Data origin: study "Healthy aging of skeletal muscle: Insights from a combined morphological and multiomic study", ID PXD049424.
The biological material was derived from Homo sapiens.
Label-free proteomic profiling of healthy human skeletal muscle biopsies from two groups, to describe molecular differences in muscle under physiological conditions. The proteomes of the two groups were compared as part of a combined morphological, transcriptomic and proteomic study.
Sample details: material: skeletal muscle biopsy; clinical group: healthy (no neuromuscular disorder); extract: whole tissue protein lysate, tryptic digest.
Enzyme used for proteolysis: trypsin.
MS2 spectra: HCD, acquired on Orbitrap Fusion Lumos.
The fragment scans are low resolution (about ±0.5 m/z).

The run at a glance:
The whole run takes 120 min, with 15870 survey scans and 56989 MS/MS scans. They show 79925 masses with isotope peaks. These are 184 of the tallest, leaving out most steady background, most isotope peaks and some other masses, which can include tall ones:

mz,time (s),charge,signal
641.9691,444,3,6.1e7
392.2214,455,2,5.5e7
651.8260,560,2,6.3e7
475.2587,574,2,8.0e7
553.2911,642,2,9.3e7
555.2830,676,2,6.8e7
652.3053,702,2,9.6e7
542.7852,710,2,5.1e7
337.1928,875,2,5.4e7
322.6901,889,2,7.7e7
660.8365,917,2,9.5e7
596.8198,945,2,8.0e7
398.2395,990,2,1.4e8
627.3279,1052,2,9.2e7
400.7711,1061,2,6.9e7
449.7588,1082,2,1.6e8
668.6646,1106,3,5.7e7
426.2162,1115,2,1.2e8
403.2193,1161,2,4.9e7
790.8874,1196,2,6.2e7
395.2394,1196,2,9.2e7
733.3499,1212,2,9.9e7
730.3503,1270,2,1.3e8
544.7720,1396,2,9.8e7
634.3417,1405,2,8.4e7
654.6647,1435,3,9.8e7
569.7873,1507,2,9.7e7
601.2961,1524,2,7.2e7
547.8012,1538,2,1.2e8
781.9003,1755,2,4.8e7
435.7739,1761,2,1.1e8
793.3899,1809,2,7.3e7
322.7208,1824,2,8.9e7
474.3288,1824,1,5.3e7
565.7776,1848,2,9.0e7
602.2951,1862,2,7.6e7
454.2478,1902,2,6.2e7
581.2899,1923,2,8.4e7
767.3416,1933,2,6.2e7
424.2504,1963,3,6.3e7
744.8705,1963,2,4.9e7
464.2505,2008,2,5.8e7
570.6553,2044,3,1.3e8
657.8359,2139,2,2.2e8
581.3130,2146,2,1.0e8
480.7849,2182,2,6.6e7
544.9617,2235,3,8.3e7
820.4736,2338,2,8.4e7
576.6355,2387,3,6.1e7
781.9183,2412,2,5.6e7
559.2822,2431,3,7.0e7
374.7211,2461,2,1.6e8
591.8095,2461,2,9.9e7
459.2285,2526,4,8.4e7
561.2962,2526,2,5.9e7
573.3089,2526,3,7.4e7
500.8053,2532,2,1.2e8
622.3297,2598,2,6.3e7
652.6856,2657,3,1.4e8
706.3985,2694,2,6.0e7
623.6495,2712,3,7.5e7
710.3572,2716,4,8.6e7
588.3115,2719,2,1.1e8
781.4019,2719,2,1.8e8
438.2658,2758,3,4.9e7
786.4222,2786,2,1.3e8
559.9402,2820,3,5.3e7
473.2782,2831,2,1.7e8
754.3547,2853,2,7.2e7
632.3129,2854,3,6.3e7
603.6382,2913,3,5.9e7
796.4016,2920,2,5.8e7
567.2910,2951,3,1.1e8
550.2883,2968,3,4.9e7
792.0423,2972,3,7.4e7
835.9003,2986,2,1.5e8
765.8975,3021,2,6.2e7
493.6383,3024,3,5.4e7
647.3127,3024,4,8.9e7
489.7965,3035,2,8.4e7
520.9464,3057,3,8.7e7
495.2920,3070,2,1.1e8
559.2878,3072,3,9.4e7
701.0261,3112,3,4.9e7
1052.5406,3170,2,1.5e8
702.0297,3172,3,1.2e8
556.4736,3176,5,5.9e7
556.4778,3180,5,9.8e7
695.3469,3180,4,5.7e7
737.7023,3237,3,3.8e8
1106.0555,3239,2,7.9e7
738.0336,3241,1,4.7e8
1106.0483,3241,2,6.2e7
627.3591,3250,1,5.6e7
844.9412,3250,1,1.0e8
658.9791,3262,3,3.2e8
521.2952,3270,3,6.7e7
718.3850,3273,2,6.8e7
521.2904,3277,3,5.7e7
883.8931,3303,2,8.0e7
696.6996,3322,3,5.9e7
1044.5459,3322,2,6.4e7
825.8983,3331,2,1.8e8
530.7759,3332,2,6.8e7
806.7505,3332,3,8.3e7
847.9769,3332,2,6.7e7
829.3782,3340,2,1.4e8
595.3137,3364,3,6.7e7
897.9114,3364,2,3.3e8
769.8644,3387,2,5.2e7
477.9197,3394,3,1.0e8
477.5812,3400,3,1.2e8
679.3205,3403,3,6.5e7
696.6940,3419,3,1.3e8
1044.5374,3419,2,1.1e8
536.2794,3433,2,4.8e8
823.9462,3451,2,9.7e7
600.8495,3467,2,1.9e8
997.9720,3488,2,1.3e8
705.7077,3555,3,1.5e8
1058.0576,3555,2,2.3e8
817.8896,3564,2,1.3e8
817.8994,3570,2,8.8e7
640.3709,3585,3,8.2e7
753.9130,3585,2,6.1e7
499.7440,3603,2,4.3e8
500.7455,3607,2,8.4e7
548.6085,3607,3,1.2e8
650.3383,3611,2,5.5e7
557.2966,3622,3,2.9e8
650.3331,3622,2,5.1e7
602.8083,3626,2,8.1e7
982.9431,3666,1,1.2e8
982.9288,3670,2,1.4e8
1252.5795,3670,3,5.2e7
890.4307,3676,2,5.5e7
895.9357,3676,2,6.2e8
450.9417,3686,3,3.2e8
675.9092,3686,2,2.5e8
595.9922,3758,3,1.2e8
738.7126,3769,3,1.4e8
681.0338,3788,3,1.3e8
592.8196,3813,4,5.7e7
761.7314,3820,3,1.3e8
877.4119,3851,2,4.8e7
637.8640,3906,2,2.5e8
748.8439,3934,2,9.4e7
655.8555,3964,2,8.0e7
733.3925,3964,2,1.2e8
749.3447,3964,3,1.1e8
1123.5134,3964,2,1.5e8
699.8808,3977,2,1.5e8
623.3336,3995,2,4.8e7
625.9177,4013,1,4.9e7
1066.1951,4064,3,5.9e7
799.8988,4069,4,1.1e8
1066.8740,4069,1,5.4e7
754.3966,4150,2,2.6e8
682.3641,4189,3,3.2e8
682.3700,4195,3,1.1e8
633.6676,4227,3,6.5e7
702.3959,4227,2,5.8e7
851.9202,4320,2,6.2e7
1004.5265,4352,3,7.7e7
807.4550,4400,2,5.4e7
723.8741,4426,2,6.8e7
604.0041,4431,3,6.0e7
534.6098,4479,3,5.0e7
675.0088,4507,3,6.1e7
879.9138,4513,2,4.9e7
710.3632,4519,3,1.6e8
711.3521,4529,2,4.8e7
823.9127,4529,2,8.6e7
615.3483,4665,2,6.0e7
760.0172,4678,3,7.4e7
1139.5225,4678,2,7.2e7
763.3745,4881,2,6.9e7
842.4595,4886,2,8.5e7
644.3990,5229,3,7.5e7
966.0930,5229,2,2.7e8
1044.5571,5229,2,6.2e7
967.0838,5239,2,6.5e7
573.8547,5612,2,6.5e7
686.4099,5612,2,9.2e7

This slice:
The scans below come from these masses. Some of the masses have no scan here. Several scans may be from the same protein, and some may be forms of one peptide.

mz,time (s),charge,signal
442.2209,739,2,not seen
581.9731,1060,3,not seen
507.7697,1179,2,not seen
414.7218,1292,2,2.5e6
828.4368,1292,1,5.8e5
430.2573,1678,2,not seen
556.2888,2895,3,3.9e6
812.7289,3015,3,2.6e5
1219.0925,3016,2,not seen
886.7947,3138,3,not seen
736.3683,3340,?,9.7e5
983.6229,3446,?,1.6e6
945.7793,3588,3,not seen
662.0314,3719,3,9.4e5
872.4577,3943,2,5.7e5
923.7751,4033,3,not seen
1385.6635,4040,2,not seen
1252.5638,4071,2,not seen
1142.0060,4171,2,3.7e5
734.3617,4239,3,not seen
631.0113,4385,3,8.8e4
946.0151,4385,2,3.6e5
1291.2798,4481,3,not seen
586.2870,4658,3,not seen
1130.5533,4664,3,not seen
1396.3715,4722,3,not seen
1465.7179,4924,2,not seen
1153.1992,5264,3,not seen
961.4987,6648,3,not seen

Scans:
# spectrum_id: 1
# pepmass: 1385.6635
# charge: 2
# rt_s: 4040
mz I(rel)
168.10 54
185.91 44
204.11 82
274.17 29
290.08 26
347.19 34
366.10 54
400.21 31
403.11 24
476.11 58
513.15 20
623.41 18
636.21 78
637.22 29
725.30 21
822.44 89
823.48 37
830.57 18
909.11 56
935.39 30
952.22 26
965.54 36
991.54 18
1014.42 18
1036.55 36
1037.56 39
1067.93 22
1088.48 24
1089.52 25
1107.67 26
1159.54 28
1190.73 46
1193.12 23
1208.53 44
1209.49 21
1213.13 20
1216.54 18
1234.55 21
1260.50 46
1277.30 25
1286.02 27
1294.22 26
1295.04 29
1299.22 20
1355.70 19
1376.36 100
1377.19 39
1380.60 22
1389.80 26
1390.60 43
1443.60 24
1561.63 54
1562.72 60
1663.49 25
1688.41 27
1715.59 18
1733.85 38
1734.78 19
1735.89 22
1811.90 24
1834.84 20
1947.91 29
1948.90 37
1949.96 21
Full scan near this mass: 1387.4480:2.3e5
Peptide: FIEGLRNEEATEGDTATLWC[Carbamidomethyl]ELSK isolated at M+1, almost certain, 99%
Fragment matches: 1376.36: precursor-H2O++; 822.44: y6; 636.21: y5; 1562.72: b14 M+1; 476.11: y4; 1561.63: b14; 1190.73: y21++; 1260.50: b11; 1208.53: y10; 1733.85: b16; 823.48: y6 M+1; 1948.90: b18 M+1; 1036.55: y8; 347.19: y3; 935.39: y7; 1947.91: b18; 637.22: y5 M+1; 1159.54: b10; 1107.67: y9; 1089.52: y9-H2O; 1088.48: b9; 1380.60: y12; 1209.49: y10 M+1; 1834.84: b17; 1734.78: b16 M+1; 830.57: b7

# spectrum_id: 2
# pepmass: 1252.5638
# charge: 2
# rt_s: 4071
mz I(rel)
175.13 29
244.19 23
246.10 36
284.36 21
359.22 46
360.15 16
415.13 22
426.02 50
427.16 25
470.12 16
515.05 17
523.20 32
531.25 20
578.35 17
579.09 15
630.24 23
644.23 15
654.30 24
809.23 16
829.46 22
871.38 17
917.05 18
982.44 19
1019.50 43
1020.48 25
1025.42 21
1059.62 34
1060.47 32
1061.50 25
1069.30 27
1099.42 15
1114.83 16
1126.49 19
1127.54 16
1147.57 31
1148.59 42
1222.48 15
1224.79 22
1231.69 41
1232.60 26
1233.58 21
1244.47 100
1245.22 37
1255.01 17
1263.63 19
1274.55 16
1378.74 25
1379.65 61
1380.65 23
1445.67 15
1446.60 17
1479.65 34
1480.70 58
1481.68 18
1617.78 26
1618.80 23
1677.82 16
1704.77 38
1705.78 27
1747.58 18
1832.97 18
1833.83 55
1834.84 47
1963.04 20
Peptide: [Gln->pyro-Glu]-QQEGPMFSHTFGDTEAQVGDALR, almost certain, 99%
Fragment matches: 1244.47: precursor-NH3++; 1833.83: y17-NH3; 426.02: b4; 1834.84: y17-NH3 M+1; 359.22: y3; 1231.69: y12; 1059.62: y10; 1479.65: y14; 523.20: b5; 175.13: y1; 1232.60: y12 M+1; 1378.74: y13; 654.30: b6; 630.24: y6; 829.46: y8; 1025.42: b9; 531.25: y5; 982.44: y18-H2O++; 1126.49: b10; 917.05: y17-H2O++; 1446.60: b13 M+1; 871.38: b8-NH3; 360.15: y3 M+1; 1127.54: b10 M+1; 809.23: y15++; 1445.67: b13

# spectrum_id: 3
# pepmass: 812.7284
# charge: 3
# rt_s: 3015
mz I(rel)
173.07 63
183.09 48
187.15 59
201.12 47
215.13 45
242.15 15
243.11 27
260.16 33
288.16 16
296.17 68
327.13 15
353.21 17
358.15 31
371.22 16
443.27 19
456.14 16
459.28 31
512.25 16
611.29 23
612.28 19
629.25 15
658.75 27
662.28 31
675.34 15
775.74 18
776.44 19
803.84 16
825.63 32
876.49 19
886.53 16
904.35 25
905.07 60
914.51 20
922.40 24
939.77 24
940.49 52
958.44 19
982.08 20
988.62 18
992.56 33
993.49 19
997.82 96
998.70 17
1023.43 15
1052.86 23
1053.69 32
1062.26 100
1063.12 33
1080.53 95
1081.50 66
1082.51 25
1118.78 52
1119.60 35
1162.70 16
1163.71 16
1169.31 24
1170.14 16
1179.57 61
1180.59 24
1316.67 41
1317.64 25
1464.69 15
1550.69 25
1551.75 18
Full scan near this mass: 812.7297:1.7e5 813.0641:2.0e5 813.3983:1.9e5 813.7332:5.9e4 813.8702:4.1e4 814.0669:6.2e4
Peptide: VTLEDAGTVSFHVGTC[Carbamidomethyl]SSEAQLK, almost certain, 99%
Fragment matches: 1062.26: y20++; 997.82: y19++; 1080.53: y10; 296.17: b3-H2O; 1081.50: y10 M+1; 173.07: a2; 1179.57: y11; 1118.78: y21++; 183.09: b2-H2O; 201.12: b2; 1316.67: y12; 260.16: y2; 825.63: y15++; 459.28: y4; 658.75: y12++; 243.11: y2-NH3; 904.35: y17++ or y8-H2O; 1317.64: y12 M+1; 1550.69: y14; 1169.31: y22++; 922.40: y8; 939.77: y18++; 1180.59: y11 M+1; 611.29: b6-H2O; 443.27: b4; 988.62: y19-H2O++; 1551.75: y14 M+1; 775.74: y14++; 886.53: b9; 371.22: y3-NH3; 242.15: y2-H2O; 629.25: b6 or b12++; 1023.43: y9; 675.34: y6

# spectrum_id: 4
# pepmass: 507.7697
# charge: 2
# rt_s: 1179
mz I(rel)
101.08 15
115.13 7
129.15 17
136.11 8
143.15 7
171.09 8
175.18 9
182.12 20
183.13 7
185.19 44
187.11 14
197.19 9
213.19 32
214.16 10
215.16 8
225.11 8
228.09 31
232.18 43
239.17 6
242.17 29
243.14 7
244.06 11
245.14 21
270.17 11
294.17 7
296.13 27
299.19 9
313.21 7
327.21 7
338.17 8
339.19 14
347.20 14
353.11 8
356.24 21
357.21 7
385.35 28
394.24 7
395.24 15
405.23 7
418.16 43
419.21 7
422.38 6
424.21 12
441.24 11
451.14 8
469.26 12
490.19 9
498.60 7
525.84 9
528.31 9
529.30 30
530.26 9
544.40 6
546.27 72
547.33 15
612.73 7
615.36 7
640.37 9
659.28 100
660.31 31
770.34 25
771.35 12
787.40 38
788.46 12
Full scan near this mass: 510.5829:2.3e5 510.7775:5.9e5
Peptide: GGLQLQAN[Deamidated]GR, almost certain, 99%
Fragment matches: 659.28: y6; 546.27: y5; 418.16: y4; 232.18: y2; 787.40: y7; 660.31: y6 M+1; 228.09: b3; 770.34: y7-NH3; 356.24: b4; 547.33: y5 M+1; 347.20: y3; 339.19: b4-NH3; 788.46: y7 M+1; 469.26: b5; 771.35: y7-NH3 M+1; 441.24: a5; 640.37: a7; 175.18: y1; 338.17: b4-H2O; 115.13: b2; 394.24: y7++; 357.21: b4 M+1; 419.21: y4 M+1

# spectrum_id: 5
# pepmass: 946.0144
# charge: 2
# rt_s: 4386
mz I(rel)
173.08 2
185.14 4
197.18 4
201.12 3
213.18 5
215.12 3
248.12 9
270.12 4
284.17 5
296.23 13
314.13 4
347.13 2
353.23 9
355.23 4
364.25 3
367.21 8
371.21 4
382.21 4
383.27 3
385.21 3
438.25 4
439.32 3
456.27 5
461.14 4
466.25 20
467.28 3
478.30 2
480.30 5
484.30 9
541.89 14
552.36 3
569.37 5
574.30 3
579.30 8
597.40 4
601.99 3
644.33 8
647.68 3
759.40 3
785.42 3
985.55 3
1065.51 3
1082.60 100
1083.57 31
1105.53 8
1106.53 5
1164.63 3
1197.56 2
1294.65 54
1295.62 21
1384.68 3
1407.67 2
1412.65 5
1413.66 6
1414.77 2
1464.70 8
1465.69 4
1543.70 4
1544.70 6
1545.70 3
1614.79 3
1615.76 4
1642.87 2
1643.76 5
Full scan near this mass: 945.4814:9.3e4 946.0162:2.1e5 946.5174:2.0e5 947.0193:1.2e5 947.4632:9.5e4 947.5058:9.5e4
Peptide: LTVLGLPDPPEDAEVVAR, almost certain, 99%
Fragment matches: 1082.60: y10; 1294.65: y12; 1083.57: y10 M+1; 1295.62: y12 M+1; 466.25: b5-H2O; 541.89: y10++; 296.23: b3-H2O; 484.30: b5; 579.30: b6-H2O; 1464.70: y14; 644.33: y6; 456.27: a5; 569.37: a6; 1465.69: y14 M+1; 197.18: b2-H2O; 314.13: b3; 597.40: b6; 215.12: b2; 1065.51: y10-NH3; 759.40: y7; 1197.56: y11; 1407.67: y13

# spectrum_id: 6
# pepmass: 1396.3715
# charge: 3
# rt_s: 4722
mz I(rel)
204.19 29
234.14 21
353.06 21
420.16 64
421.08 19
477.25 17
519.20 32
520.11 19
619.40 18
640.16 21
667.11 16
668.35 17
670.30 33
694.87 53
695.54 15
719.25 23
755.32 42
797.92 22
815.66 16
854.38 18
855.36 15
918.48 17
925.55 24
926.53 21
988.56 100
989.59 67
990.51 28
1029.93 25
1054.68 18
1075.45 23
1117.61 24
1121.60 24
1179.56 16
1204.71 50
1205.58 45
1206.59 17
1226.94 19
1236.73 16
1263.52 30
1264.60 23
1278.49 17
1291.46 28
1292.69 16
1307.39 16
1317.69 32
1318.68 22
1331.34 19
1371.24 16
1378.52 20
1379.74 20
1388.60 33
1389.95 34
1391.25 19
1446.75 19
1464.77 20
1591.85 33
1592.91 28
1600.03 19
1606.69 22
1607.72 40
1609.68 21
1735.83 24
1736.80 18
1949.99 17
Peptide: APQPVFREPLQSLQAEEGSTATLQC[Carbamidomethyl]ELSEPTATVVWSK isolated at M+2, more likely than not, 75%; or APQ[Deamidated]PVFREPLQSLQAEEGSTATLQC[Carbamidomethyl]ELSEPTATVVWSK isolated at M+1, less likely, 5%; or APQPVFREPLQSLQAEEGSTATLQ[Deamidated]C[Carbamidomethyl]ELSEPTATVVWSK isolated at M+1, less likely, 5%; or something unlisted, less likely, 15%
The 1 Da shift has two readings: isotope or deamidation.
Fragment matches for the leading candidate: 988.56: y9; 989.59: y9 M+1; 420.16: y3; 1204.71: y11; 1205.58: y11 M+1; 1389.95: precursor-H2O+++; 1591.85: b14; 519.20: y4; 1317.69: y12; 1263.52: b11; 1592.91: b14 M+1; 925.55: b8; 1117.61: y10; 719.25: y6; 1264.60: b11 M+1; 1606.69: y14; 1318.68: y12 M+1; 234.14: y2; 640.16: b6; 421.08: y3 M+1; 1446.75: y13; 1949.99: a18

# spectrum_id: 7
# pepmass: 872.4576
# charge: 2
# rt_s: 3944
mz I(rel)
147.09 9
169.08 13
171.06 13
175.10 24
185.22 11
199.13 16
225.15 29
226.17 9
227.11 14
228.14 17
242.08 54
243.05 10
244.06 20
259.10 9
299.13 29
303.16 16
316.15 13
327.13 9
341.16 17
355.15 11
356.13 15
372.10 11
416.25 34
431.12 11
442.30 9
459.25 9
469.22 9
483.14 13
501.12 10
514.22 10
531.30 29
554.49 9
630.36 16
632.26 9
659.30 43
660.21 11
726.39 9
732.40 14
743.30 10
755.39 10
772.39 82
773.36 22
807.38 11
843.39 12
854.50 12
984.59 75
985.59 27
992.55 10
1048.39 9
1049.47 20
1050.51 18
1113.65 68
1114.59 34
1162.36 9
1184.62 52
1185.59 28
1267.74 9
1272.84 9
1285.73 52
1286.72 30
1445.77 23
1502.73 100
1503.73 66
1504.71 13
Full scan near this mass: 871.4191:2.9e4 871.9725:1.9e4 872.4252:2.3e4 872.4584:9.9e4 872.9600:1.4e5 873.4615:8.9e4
Peptide: LQGC[Carbamidomethyl]TAELVLQDLQR, almost certain, 99%
Fragment matches: 1502.73: y13; 772.39: y6; 984.59: y8; 1113.65: y9; 1503.73: y13 M+1; 242.08: b2; 1184.62: y10; 1285.73: y11; 659.30: y5; 416.25: y3; 1114.59: y9 M+1; 1286.72: y11 M+1; 531.30: y4; 225.15: b2-NH3; 299.13: b3; 1185.59: y10 M+1; 985.59: y8 M+1; 175.10: y1; 1445.77: y12; 773.36: y6 M+1; 303.16: y2; 854.50: y7-NH3; 660.21: y5 M+1; 431.12: a4; 755.39: y6-NH3; 514.22: y4-NH3; 743.30: b7-NH3; 442.30: b4-NH3; 459.25: b4

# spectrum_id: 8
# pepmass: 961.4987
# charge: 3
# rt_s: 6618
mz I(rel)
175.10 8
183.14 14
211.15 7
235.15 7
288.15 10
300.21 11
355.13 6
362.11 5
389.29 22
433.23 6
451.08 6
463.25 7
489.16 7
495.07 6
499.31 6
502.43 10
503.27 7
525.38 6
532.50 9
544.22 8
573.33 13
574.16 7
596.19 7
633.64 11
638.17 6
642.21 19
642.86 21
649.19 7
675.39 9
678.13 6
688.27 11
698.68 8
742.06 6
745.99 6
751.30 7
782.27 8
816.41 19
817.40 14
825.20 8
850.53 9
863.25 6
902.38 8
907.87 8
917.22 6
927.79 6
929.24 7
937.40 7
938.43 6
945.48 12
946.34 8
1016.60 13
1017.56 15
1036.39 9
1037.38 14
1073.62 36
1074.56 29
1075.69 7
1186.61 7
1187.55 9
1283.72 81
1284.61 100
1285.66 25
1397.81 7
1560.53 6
Peptide: GEIFDIYVVTADYLPLGAEQDAITLR, almost certain, 99%
Fragment matches: 1283.72: y12; 1073.62: y10; 1074.56: y10 M+1; 389.29: y3; 816.41: y7; 1016.60: y9; 573.33: y5; 945.48: y8; 300.21: b3; 502.43: y4; 288.15: y2; 675.39: b6; 698.68: y13++; 946.34: y8 M+1; 175.10: y1; 544.22: b5-H2O; 937.40: b8; 1186.61: y11

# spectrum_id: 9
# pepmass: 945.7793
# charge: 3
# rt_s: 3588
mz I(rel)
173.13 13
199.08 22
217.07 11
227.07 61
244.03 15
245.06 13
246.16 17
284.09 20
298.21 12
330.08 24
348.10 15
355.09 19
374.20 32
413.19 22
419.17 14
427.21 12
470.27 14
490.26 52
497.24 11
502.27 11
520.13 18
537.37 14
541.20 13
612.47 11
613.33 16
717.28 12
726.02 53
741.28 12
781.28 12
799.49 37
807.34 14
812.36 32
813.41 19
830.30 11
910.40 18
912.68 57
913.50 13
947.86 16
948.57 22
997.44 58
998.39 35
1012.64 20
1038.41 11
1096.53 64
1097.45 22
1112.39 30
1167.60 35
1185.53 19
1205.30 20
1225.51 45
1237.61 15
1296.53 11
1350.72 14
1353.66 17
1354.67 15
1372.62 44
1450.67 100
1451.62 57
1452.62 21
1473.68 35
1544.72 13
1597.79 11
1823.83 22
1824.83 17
Peptide: LSPEWGAAEAPEFPGEAVSEDEYKAR, almost certain, 99%
Fragment matches: 1450.67: y13; 1096.53: y9; 997.44: y8; 912.68: y16++; 1451.62: y13 M+1; 726.02: y13++; 799.49: y14++; 1167.60: y10; 998.39: y8 M+1; 812.36: b8; 374.20: y3; 1112.39: y21++; 1823.83: y16; 1097.45: y9 M+1; 1012.64: y18++; 1205.30: y22++; 813.41: b8 M+1; 910.40: y7; 1353.66: y12; 1824.83: y16 M+1; 246.16: y2; 947.86: y17++; 613.33: b5; 1354.67: y12 M+1; 537.37: y4; 173.13: a2; 781.28: y6; 741.28: b7; 427.21: b4; 298.21: b3; 1296.53: y11; 1597.79: y14

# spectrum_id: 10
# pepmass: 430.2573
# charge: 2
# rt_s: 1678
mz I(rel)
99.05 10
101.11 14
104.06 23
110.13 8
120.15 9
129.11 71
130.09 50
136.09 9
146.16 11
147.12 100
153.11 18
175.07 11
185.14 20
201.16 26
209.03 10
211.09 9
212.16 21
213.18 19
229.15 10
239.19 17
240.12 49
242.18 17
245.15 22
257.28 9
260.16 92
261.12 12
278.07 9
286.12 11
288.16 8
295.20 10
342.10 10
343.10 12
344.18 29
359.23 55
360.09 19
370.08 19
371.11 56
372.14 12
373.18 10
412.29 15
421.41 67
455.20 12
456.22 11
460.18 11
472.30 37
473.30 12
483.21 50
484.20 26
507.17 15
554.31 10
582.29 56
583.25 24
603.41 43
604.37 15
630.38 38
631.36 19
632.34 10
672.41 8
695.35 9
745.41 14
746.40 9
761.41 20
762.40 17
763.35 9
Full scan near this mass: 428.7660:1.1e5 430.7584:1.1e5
Peptide: QQMLVIK, almost certain, 99%
Fragment matches: 147.12: y1; 260.16: y2; 129.11: y1-H2O; 421.41: precursor-H2O++; 582.29: b5-H2O; 371.11: b3-NH3; 359.23: y3; 483.21: b4-H2O; 240.12: b2-NH3; 603.41: y5; 472.30: y4; 104.06: immonium M; 370.08: b3-H2O; 242.18: y2-H2O; 604.37: y5 M+1; 101.11: a1; 473.30: y4 M+1; 372.14: b3-NH3 M+1; 229.15: a2; 695.35: b6-H2O

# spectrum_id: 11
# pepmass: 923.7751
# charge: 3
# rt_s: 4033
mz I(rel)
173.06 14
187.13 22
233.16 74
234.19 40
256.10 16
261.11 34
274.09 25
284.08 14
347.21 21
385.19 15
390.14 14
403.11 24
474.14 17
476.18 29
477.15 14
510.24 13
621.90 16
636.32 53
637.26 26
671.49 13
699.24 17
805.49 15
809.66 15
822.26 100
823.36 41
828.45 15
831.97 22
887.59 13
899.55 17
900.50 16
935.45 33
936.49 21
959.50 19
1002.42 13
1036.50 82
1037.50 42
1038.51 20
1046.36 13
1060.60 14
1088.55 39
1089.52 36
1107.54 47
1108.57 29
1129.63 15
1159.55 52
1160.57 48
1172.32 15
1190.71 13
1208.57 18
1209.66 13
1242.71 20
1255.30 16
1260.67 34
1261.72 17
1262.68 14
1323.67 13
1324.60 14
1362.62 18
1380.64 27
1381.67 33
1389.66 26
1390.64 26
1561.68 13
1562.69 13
Peptide: FIEGLRNEEATEGDTATLWC[Carbamidomethyl]ELSK, almost certain, 99%
Fragment matches: 822.26: y6; 1036.50: y8; 233.16: a2; 636.32: y5; 1159.55: b10; 1160.57: b10 M+1; 1107.54: y9; 1037.50: y8 M+1; 823.36: y6 M+1; 1088.55: b9; 1260.67: b11; 261.11: b2; 935.45: y7; 476.18: y4; 1108.57: y9 M+1; 1380.64: y12; 637.26: y5 M+1; 1390.64: b12 M+1; 1389.66: b12; 831.97: b15++; 347.21: y3; 936.49: y7 M+1; 959.50: b8; 1208.57: y10; 1362.62: y12-H2O; 1261.72: b11 M+1; 1255.30: y22++; 390.14: b3; 1190.71: y21++; 1562.69: b14 M+1; 1323.67: y11; 1561.68: b14; 1209.66: y10 M+1

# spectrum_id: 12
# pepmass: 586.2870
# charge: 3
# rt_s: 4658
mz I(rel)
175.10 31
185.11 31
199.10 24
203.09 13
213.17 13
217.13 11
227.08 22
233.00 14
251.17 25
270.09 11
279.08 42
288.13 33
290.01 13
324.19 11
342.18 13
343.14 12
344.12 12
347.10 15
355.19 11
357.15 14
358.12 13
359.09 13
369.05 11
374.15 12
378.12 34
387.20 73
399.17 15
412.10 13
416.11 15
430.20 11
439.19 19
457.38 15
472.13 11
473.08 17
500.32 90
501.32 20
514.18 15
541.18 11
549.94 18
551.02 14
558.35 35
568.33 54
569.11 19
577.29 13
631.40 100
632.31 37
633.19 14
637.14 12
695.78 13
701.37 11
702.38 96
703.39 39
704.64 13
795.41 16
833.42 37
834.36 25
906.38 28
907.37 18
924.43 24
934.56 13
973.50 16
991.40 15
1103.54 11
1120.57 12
Peptide: YDVVC[Carbamidomethyl]EGTMAMLVIR, almost certain, 99%
Fragment matches: 631.40: y5; 702.38: y6; 500.32: y4; 387.20: y3; 279.08: b2; 703.39: y6 M+1; 632.31: y5 M+1; 833.42: y7; 378.12: b3; 288.13: y2; 175.10: y1; 834.36: y7 M+1; 924.43: b8; 501.32: y4 M+1; 973.50: y9-H2O; 991.40: y9; 934.56: y8; 412.10: b7++; 637.14: b5; 1120.57: y10; 1103.54: y10-NH3

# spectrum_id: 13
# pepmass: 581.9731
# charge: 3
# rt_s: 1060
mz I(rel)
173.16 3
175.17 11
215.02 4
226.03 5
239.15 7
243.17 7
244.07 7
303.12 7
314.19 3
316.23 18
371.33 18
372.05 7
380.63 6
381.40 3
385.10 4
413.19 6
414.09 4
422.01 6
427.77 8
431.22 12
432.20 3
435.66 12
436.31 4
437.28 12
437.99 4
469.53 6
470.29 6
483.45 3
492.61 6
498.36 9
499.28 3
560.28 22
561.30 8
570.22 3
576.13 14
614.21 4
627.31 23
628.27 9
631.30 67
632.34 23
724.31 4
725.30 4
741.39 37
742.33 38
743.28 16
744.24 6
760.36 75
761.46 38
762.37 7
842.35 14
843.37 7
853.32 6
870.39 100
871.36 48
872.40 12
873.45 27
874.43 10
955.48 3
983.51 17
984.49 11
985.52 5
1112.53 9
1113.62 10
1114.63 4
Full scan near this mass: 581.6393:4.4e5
The same neutral mass as scan 7, at another charge, but 48 min earlier. Recurring here: scan 7's y1, y2 and y9.
Peptide: LQGC[Carbamidomethyl]TAELVLQDLQR, highly likely, 85%; or something unlisted, less likely, 15%
Fragment matches: 760.36: b7; 631.30: b6; 761.46: b7 M+1; 742.33: b7-H2O; 873.45: b8; 632.34: b6 M+1; 560.28: b5; 316.23: b6++; 743.28: b7-H2O M+1; 576.13: precursor-H2O+++; 431.22: a4; 437.28: b8++; 175.17: y1; 874.43: b8 M+1; 1113.62: y9; 561.30: b5 M+1; 303.12: y2; 380.63: b7++; 614.21: b6-NH3; 1114.63: y9 M+1; 436.31: y7++; 955.48: b9-NH3

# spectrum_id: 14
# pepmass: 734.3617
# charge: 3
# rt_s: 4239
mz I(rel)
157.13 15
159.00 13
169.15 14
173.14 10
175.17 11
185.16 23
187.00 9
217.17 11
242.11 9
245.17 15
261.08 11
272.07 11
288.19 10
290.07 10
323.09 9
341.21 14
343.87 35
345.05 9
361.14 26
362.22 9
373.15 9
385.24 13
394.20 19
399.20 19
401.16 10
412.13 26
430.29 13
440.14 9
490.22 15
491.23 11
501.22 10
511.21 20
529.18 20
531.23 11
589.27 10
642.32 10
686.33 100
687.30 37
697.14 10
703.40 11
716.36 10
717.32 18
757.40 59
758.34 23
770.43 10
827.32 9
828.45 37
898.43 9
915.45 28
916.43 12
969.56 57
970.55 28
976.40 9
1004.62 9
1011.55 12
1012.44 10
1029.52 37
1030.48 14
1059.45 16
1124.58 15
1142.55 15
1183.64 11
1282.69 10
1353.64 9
Peptide: EGATAVLQC[Carbamidomethyl]ELNSAAPVEWR, almost certain, 99%
Fragment matches: 686.33: y5; 757.40: y6; 828.45: y7; 1029.52: y9; 343.87: y5++; 915.45: y8; 361.14: y2; 412.13: b5-H2O; 529.18: b6; 511.21: b6-H2O; 1059.45: b10; 157.13: y1-H2O; 1142.55: y10; 1124.58: y10-H2O; 490.22: y3; 1030.48: y9 M+1; 341.21: b4-H2O; 430.29: b5; 159.00: immonium W; 916.43: y8 M+1; 175.17: y1; 501.22: a6; 716.36: y12++; 589.27: y4; 642.32: b7; 770.43: b8; 898.43: y8-NH3; 362.22: y2 M+1; 187.00: b2

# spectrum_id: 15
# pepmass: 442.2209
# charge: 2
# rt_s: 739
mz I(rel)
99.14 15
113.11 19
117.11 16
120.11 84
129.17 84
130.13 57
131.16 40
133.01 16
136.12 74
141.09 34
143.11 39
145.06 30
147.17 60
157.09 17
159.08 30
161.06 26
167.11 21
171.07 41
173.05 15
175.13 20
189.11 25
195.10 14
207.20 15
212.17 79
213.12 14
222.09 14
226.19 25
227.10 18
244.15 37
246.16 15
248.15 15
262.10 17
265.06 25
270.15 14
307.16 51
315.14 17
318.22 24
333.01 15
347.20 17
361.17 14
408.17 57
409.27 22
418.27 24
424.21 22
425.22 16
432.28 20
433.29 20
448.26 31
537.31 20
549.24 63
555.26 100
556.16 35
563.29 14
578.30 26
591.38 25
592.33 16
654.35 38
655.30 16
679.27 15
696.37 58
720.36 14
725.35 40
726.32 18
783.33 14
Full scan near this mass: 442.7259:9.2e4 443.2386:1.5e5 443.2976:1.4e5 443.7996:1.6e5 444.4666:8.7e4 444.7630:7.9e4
Peptide: GTAVFTC[Carbamidomethyl]K, almost certain, 99%
Fragment matches: 555.26: y4; 129.17: y1-H2O; 120.11: immonium F; 212.17: b3-H2O; 147.17: y1; 408.17: y3; 307.16: y2; 725.35: y6; 654.35: y5; 556.16: y4 M+1; 141.09: b2-H2O; 159.08: b2; 409.27: y3 M+1; 726.32: y6 M+1; 655.30: y5 M+1

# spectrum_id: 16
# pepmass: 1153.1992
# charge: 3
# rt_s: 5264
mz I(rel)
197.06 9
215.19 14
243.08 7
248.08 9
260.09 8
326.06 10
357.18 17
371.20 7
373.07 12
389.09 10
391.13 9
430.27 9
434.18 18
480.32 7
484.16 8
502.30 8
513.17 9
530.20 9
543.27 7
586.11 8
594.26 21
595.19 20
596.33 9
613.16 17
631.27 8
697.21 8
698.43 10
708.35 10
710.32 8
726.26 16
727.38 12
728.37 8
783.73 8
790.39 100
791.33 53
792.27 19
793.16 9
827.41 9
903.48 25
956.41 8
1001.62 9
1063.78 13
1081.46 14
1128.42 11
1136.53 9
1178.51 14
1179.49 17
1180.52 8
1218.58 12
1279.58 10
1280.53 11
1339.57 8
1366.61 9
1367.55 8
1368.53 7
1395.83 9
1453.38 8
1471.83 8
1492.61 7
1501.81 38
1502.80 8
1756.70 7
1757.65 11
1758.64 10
Peptide: ELTDATITEGEDLTLVC[Carbamidomethyl]ETSTC[Carbamidomethyl]DIPVC[Carbamidomethyl]WTK, highly likely, 90%
Fragment matches: 790.39: y6; 791.33: y6 M+1; 903.48: y7; 594.26: y4; 434.18: y3; 726.26: b7-H2O; 1178.51: y9; 215.19: a2; 1081.46: b20-H2O++ or b20-NH3++; 1279.58: y10; 530.20: b5; 1366.61: y11; 827.41: b8-H2O; 248.08: y2; 631.27: b6; 1367.55: y11 M+1; 502.30: a5; 956.41: b9-H2O; 243.08: b2; 1756.70: y14

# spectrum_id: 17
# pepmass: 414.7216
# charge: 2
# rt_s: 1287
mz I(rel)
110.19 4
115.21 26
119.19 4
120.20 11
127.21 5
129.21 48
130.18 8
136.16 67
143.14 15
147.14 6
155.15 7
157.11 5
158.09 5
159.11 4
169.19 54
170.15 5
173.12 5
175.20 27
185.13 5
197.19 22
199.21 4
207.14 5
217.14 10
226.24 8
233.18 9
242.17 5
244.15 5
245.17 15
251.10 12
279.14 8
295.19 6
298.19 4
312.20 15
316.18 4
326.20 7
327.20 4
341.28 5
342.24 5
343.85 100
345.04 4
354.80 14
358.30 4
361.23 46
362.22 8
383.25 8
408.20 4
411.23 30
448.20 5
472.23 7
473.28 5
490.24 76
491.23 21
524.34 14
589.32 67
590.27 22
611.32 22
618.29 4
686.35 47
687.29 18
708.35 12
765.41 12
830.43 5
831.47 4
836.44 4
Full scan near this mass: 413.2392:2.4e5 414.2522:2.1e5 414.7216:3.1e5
Against scan 14, the neutral mass is about 1372.63 Da lighter. Recurring here: scan 14's y1, y2, y3, y4, y5 and y5++.
Peptide: AAPVEWR, almost certain, 99%
Fragment matches: 343.85: y5++; 490.24: y3; 589.32: y4; 686.35: y5; 361.23: y2; 175.20: y1; 115.21: a2; 590.27: y4 M+1; 491.23: y3 M+1; 687.29: y5 M+1; 143.14: b2; 362.22: y2 M+1; 472.23: y3-H2O; 295.19: y4++; 158.09: y1-NH3; 157.11: y1-H2O

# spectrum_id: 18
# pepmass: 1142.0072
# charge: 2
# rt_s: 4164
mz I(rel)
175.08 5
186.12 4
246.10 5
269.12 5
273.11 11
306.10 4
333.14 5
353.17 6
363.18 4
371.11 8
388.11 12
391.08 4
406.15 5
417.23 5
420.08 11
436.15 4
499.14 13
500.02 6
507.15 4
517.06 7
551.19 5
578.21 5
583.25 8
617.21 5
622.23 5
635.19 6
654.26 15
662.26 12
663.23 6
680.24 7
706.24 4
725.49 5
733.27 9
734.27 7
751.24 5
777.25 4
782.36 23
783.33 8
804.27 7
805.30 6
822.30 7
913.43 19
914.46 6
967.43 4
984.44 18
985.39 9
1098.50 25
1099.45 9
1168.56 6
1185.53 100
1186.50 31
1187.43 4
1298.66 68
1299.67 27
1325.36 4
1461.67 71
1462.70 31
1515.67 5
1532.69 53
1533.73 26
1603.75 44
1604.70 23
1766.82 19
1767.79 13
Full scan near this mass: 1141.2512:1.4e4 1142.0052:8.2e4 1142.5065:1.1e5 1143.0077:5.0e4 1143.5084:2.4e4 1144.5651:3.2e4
Peptide: EDSGQYAAYISNAMGAAYSSAR, almost certain, 99%
Fragment matches: 1185.53: y12; 1461.67: y14; 1298.66: y13; 1532.69: y15; 1603.75: y16; 1186.50: y12 M+1; 1462.70: y14 M+1; 1299.67: y13 M+1; 1533.73: y15 M+1; 1098.50: b10 or y11; 782.36: y8; 1604.70: y16 M+1; 913.43: y9; 1766.82: y17; 984.44: y10; 654.26: y6; 1767.79: y17 M+1; 499.14: b5-H2O; 662.26: b6-H2O; 420.08: y4; 733.27: b7-H2O; 985.39: b9; 783.33: y8 M+1; 583.25: y5; 371.11: b4-H2O; 804.27: b8-H2O; 517.06: b5; 822.30: b8; 680.24: b6; 914.46: y9 M+1; 1515.67: y15-NH3; 333.14: y3; 751.24: b7; 725.49: y7; 246.10: y2; 175.08: y1

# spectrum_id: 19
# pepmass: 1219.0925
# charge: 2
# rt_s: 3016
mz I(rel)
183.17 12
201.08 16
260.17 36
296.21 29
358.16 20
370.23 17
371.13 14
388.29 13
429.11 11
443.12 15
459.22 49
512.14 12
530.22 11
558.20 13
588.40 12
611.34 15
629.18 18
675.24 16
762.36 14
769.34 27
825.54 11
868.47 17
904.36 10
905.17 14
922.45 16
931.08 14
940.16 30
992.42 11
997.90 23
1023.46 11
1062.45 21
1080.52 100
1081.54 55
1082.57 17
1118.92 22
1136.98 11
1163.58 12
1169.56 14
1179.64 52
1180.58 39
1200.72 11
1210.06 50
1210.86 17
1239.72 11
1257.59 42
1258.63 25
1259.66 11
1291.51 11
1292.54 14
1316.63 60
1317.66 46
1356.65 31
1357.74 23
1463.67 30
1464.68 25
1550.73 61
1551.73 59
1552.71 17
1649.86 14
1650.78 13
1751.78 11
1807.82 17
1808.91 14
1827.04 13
Peptide: VTLEDAGTVSFHVGTC[Carbamidomethyl]SSEAQLK isolated at M+1, almost certain, 99%
Fragment matches: 1080.52: y10; 1550.73: y14; 1316.63: y12; 1551.73: y14 M+1; 1081.54: y10 M+1; 1179.64: y11; 1210.06: precursor-H2O++; 459.22: y4; 1317.66: y12 M+1; 1257.59: b12; 1180.58: y11 M+1; 260.17: y2; 1356.65: b13; 1463.67: y13; 940.16: y18++; 296.21: b3-H2O; 769.34: b8-H2O; 1464.68: y13 M+1; 1258.63: b12 M+1; 997.90: y19++; 1357.74: b13 M+1; 1062.45: y10-H2O or y20++; 629.18: b6; 370.23: y3-H2O; 868.47: b9-H2O; 1807.82: y17; 675.24: y6; 201.08: b2; 922.45: y8; 611.34: b6-H2O; 443.12: b4; 762.36: y7; 1808.91: y17 M+1; 931.08: y18-H2O++; 1649.86: y15; 1650.78: y15 M+1; 388.29: y3; 558.20: b5; 183.17: b2-H2O; 588.40: y5; 1023.46: y9; 530.22: a5; 825.54: y15++; 904.36: y8-H2O or y17++

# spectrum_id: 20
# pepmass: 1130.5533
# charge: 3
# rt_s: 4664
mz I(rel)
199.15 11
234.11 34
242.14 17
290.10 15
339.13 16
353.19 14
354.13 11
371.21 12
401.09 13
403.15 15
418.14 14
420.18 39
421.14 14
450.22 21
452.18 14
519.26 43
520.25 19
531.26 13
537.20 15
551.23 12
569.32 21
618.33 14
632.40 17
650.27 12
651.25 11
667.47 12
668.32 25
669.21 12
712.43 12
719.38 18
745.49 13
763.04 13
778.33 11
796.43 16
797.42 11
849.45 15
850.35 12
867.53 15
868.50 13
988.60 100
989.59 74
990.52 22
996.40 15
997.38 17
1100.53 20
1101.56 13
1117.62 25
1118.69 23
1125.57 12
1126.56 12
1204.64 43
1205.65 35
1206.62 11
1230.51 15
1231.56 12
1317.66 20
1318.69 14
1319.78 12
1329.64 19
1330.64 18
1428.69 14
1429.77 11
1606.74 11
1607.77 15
Peptide: EPLQSLQAEEGSTATLQC[Carbamidomethyl]ELSEPTATVVWSK, almost certain, 99%
Fragment matches: 988.60: y9; 989.59: y9 M+1; 519.26: y4; 1204.64: y11; 420.18: y3; 1205.65: y11 M+1; 234.11: y2; 1117.62: y10; 668.32: b6; 450.22: b4-H2O; 1100.53: y10-NH3; 1317.66: y12; 520.25: y4 M+1; 719.38: y6; 796.43: b7; 849.45: b8-H2O; 403.15: y3-NH3; 537.20: b5-H2O; 996.40: b9; 618.33: y5; 421.14: y3 M+1; 1428.69: y13-H2O; 1318.69: y12 M+1; 1101.56: y10-NH3 M+1; 763.04: b15-H2O++; 1125.57: b10; 669.21: b6 M+1; 199.15: a2; 1606.74: y14; 778.33: b7-H2O; 1429.77: y13-H2O M+1

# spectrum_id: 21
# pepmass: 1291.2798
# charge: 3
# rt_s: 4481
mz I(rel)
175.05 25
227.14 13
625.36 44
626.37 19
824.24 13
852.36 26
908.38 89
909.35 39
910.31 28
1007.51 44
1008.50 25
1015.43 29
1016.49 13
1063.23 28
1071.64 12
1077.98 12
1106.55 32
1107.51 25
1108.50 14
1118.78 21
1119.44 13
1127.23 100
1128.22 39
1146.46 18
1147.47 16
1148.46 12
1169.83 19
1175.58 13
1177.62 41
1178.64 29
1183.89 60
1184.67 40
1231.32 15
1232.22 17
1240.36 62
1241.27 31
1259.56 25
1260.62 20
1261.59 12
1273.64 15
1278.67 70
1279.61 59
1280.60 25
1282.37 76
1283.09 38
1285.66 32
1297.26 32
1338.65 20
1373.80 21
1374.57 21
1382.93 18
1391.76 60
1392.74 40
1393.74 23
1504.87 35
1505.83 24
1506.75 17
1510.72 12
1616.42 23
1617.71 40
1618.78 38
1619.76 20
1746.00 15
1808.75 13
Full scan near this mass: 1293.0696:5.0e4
Peptide: LLEEDDHYMIN[Deamidated]EDQQGGHQLIITAVVPADMGVYR isolated at M+1, highly likely, 90%
Fragment matches: 1127.23: y21++; 908.38: y8; 1278.67: y12; 1240.36: b21++ or y23-H2O++; 1391.76: y13; 1183.89: b20++; 1279.61: y12 M+1; 1007.51: y9; 625.36: y5; 1177.62: y11; 1392.74: y13 M+1; 909.35: y8 M+1; 1504.87: y14; 1297.26: b22++; 1106.55: y10; 1178.64: y11 M+1; 1015.43: b8; 1063.23: y20++; 852.36: b7; 1107.51: y10 M+1; 175.05: y1; 1008.50: y9 M+1; 1259.56: b10; 1505.83: y14 M+1; 1373.80: y13-H2O; 1338.65: b23-H2O++; 626.37: y5 M+1; 1146.46: b9; 1147.47: b9 M+1; 1746.00: y16; 227.14: b2; 1016.49: b8 M+1; 1510.72: y27++

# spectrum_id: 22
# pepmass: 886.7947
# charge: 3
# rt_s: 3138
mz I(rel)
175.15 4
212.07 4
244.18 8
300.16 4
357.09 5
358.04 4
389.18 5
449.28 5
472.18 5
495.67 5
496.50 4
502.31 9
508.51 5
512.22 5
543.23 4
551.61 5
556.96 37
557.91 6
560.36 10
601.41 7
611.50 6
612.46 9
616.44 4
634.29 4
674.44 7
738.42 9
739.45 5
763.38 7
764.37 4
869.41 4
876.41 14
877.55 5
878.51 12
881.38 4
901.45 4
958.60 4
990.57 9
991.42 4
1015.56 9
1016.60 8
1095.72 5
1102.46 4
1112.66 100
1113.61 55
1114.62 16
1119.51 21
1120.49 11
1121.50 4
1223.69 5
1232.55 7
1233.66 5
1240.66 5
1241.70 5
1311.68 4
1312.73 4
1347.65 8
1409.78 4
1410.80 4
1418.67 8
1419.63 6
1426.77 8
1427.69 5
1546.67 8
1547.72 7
Peptide: TPLHANELNEIDAQPGGYHVLTLR, almost certain, 99%
Fragment matches: 1112.66: y10; 1113.61: y10 M+1; 556.96: y10++ or y15+++; 1119.51: b10; 876.41: b8; 1120.49: b10 M+1; 560.36: b10++; 502.31: y4; 990.57: b9; 1015.56: y9; 738.42: y6; 1546.67: b14; 1426.77: y13; 1418.67: b13; 1347.65: b12; 1232.55: b11; 601.41: y5; 1547.72: b14 M+1; 763.38: b7; 674.44: b12++; 1419.63: b13 M+1; 389.18: y3; 1427.69: y13 M+1; 739.45: y6 M+1; 1240.66: y11; 1223.69: y11-NH3; 449.28: b4; 877.55: b8 M+1; 991.42: b9 M+1; 634.29: b6; 958.60: y8; 764.37: b7 M+1; 1102.46: b10-NH3; 175.15: y1; 1311.68: y12; 1312.73: y12 M+1; 901.45: y7

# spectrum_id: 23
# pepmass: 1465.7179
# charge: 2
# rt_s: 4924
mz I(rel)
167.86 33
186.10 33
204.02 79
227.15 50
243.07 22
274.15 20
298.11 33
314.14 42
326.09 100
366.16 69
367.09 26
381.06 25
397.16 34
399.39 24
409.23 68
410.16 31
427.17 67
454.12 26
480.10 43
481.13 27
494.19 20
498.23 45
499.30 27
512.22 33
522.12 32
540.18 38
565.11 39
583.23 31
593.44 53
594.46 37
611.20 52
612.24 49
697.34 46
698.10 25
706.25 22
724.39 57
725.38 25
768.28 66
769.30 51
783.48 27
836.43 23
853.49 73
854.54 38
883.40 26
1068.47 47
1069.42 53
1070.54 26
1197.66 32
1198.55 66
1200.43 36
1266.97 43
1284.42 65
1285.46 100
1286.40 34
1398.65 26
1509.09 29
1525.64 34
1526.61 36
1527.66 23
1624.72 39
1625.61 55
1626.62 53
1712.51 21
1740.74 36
Peptide: APEVTILEPLQDVQLSEGQDASFQC[Carbamidomethyl]R, almost certain, 99%
Fragment matches: 853.49: b8; 768.28: y6; 1284.42: y11; 724.39: b7; 611.20: b6; 1068.47: y9; 697.34: y5; 498.23: b5; 1624.72: y14; 854.54: b8 M+1; 1526.61: y13 M+1; 397.16: b4; 1525.64: y13; 298.11: b3; 1197.66: y10; 883.40: y7; 725.38: b7 M+1; 836.43: b8-NH3; 706.25: b7-H2O

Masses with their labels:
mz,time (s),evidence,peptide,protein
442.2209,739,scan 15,GTAVFTC[Carbamidomethyl]K,OBSCN
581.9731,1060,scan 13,LQGC[Carbamidomethyl]TAELVLQDLQR,OBSCN
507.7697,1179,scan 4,GGLQLQAN[Deamidated]GR,OBSCN
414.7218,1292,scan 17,AAPVEWR,OBSCN
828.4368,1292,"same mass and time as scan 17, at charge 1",AAPVEWR,OBSCN
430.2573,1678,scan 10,QQMLVIK,OBSCN
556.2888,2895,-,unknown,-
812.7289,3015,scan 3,VTLEDAGTVSFHVGTC[Carbamidomethyl]SSEAQLK,OBSCN
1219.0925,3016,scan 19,VTLEDAGTVSFHVGTC[Carbamidomethyl]SSEAQLK isolated at M+1,OBSCN
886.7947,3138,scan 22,TPLHANELNEIDAQPGGYHVLTLR,OBSCN
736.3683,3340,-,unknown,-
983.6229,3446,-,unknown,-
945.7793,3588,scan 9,LSPEWGAAEAPEFPGEAVSEDEYKAR,OBSCN
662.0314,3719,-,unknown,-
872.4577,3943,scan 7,LQGC[Carbamidomethyl]TAELVLQDLQR,OBSCN
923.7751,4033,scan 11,FIEGLRNEEATEGDTATLWC[Carbamidomethyl]ELSK,OBSCN
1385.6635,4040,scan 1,FIEGLRNEEATEGDTATLWC[Carbamidomethyl]ELSK isolated at M+1,OBSCN
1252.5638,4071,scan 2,[Gln->pyro-Glu]-QQEGPMFSHTFGDTEAQVGDALR,OBSCN
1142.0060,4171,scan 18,EDSGQYAAYISNAMGAAYSSAR,OBSCN
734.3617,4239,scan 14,EGATAVLQC[Carbamidomethyl]ELNSAAPVEWR,OBSCN
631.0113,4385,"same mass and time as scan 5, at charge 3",LTVLGLPDPPEDAEVVAR,OBSCN
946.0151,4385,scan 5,LTVLGLPDPPEDAEVVAR,OBSCN
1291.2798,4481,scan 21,LLEEDDHYMIN[Deamidated]EDQQGGHQLIITAVVPADMGVYR isolated at M+1,OBSCN
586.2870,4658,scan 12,YDVVC[Carbamidomethyl]EGTMAMLVIR,OBSCN
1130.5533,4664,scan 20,EPLQSLQAEEGSTATLQC[Carbamidomethyl]ELSEPTATVVWSK,OBSCN
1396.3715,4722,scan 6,APQPVFREPLQSLQAEEGSTATLQC[Carbamidomethyl]ELSEPTATVVWSK isolated at M+2 (uncertain),OBSCN
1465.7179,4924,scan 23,APEVTILEPLQDVQLSEGQDASFQC[Carbamidomethyl]R,OBSCN
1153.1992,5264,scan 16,ELTDATITEGEDLTLVC[Carbamidomethyl]ETSTC[Carbamidomethyl]DIPVC[Carbamidomethyl]WTK,OBSCN
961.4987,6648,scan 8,GEIFDIYVVTADYLPLGAEQDAITLR,OBSCN

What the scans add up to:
- Scans 1, 2, 3, 4, 5, 6, 7, 8, 9, 10, 11, 12, 13, 14, 15, 16, 17, 18, 19, 20, 21, 22 and 23: 20 peptides of Obscurin (OBSCN, Q5VST9). These scans cover residues 2872-2886, 2931-2938, 3043-3066, 3101-3130, 3300-3306, 3551-3570, 3716-3739, 3887-3934, 3939-3953, 4247-4272, 4313-4335, 4517-4534, 4677-4683, 4894-4916, 5165-5198, 5326-5347, 5599-5624 and 5668-5693 of its 7968 residues.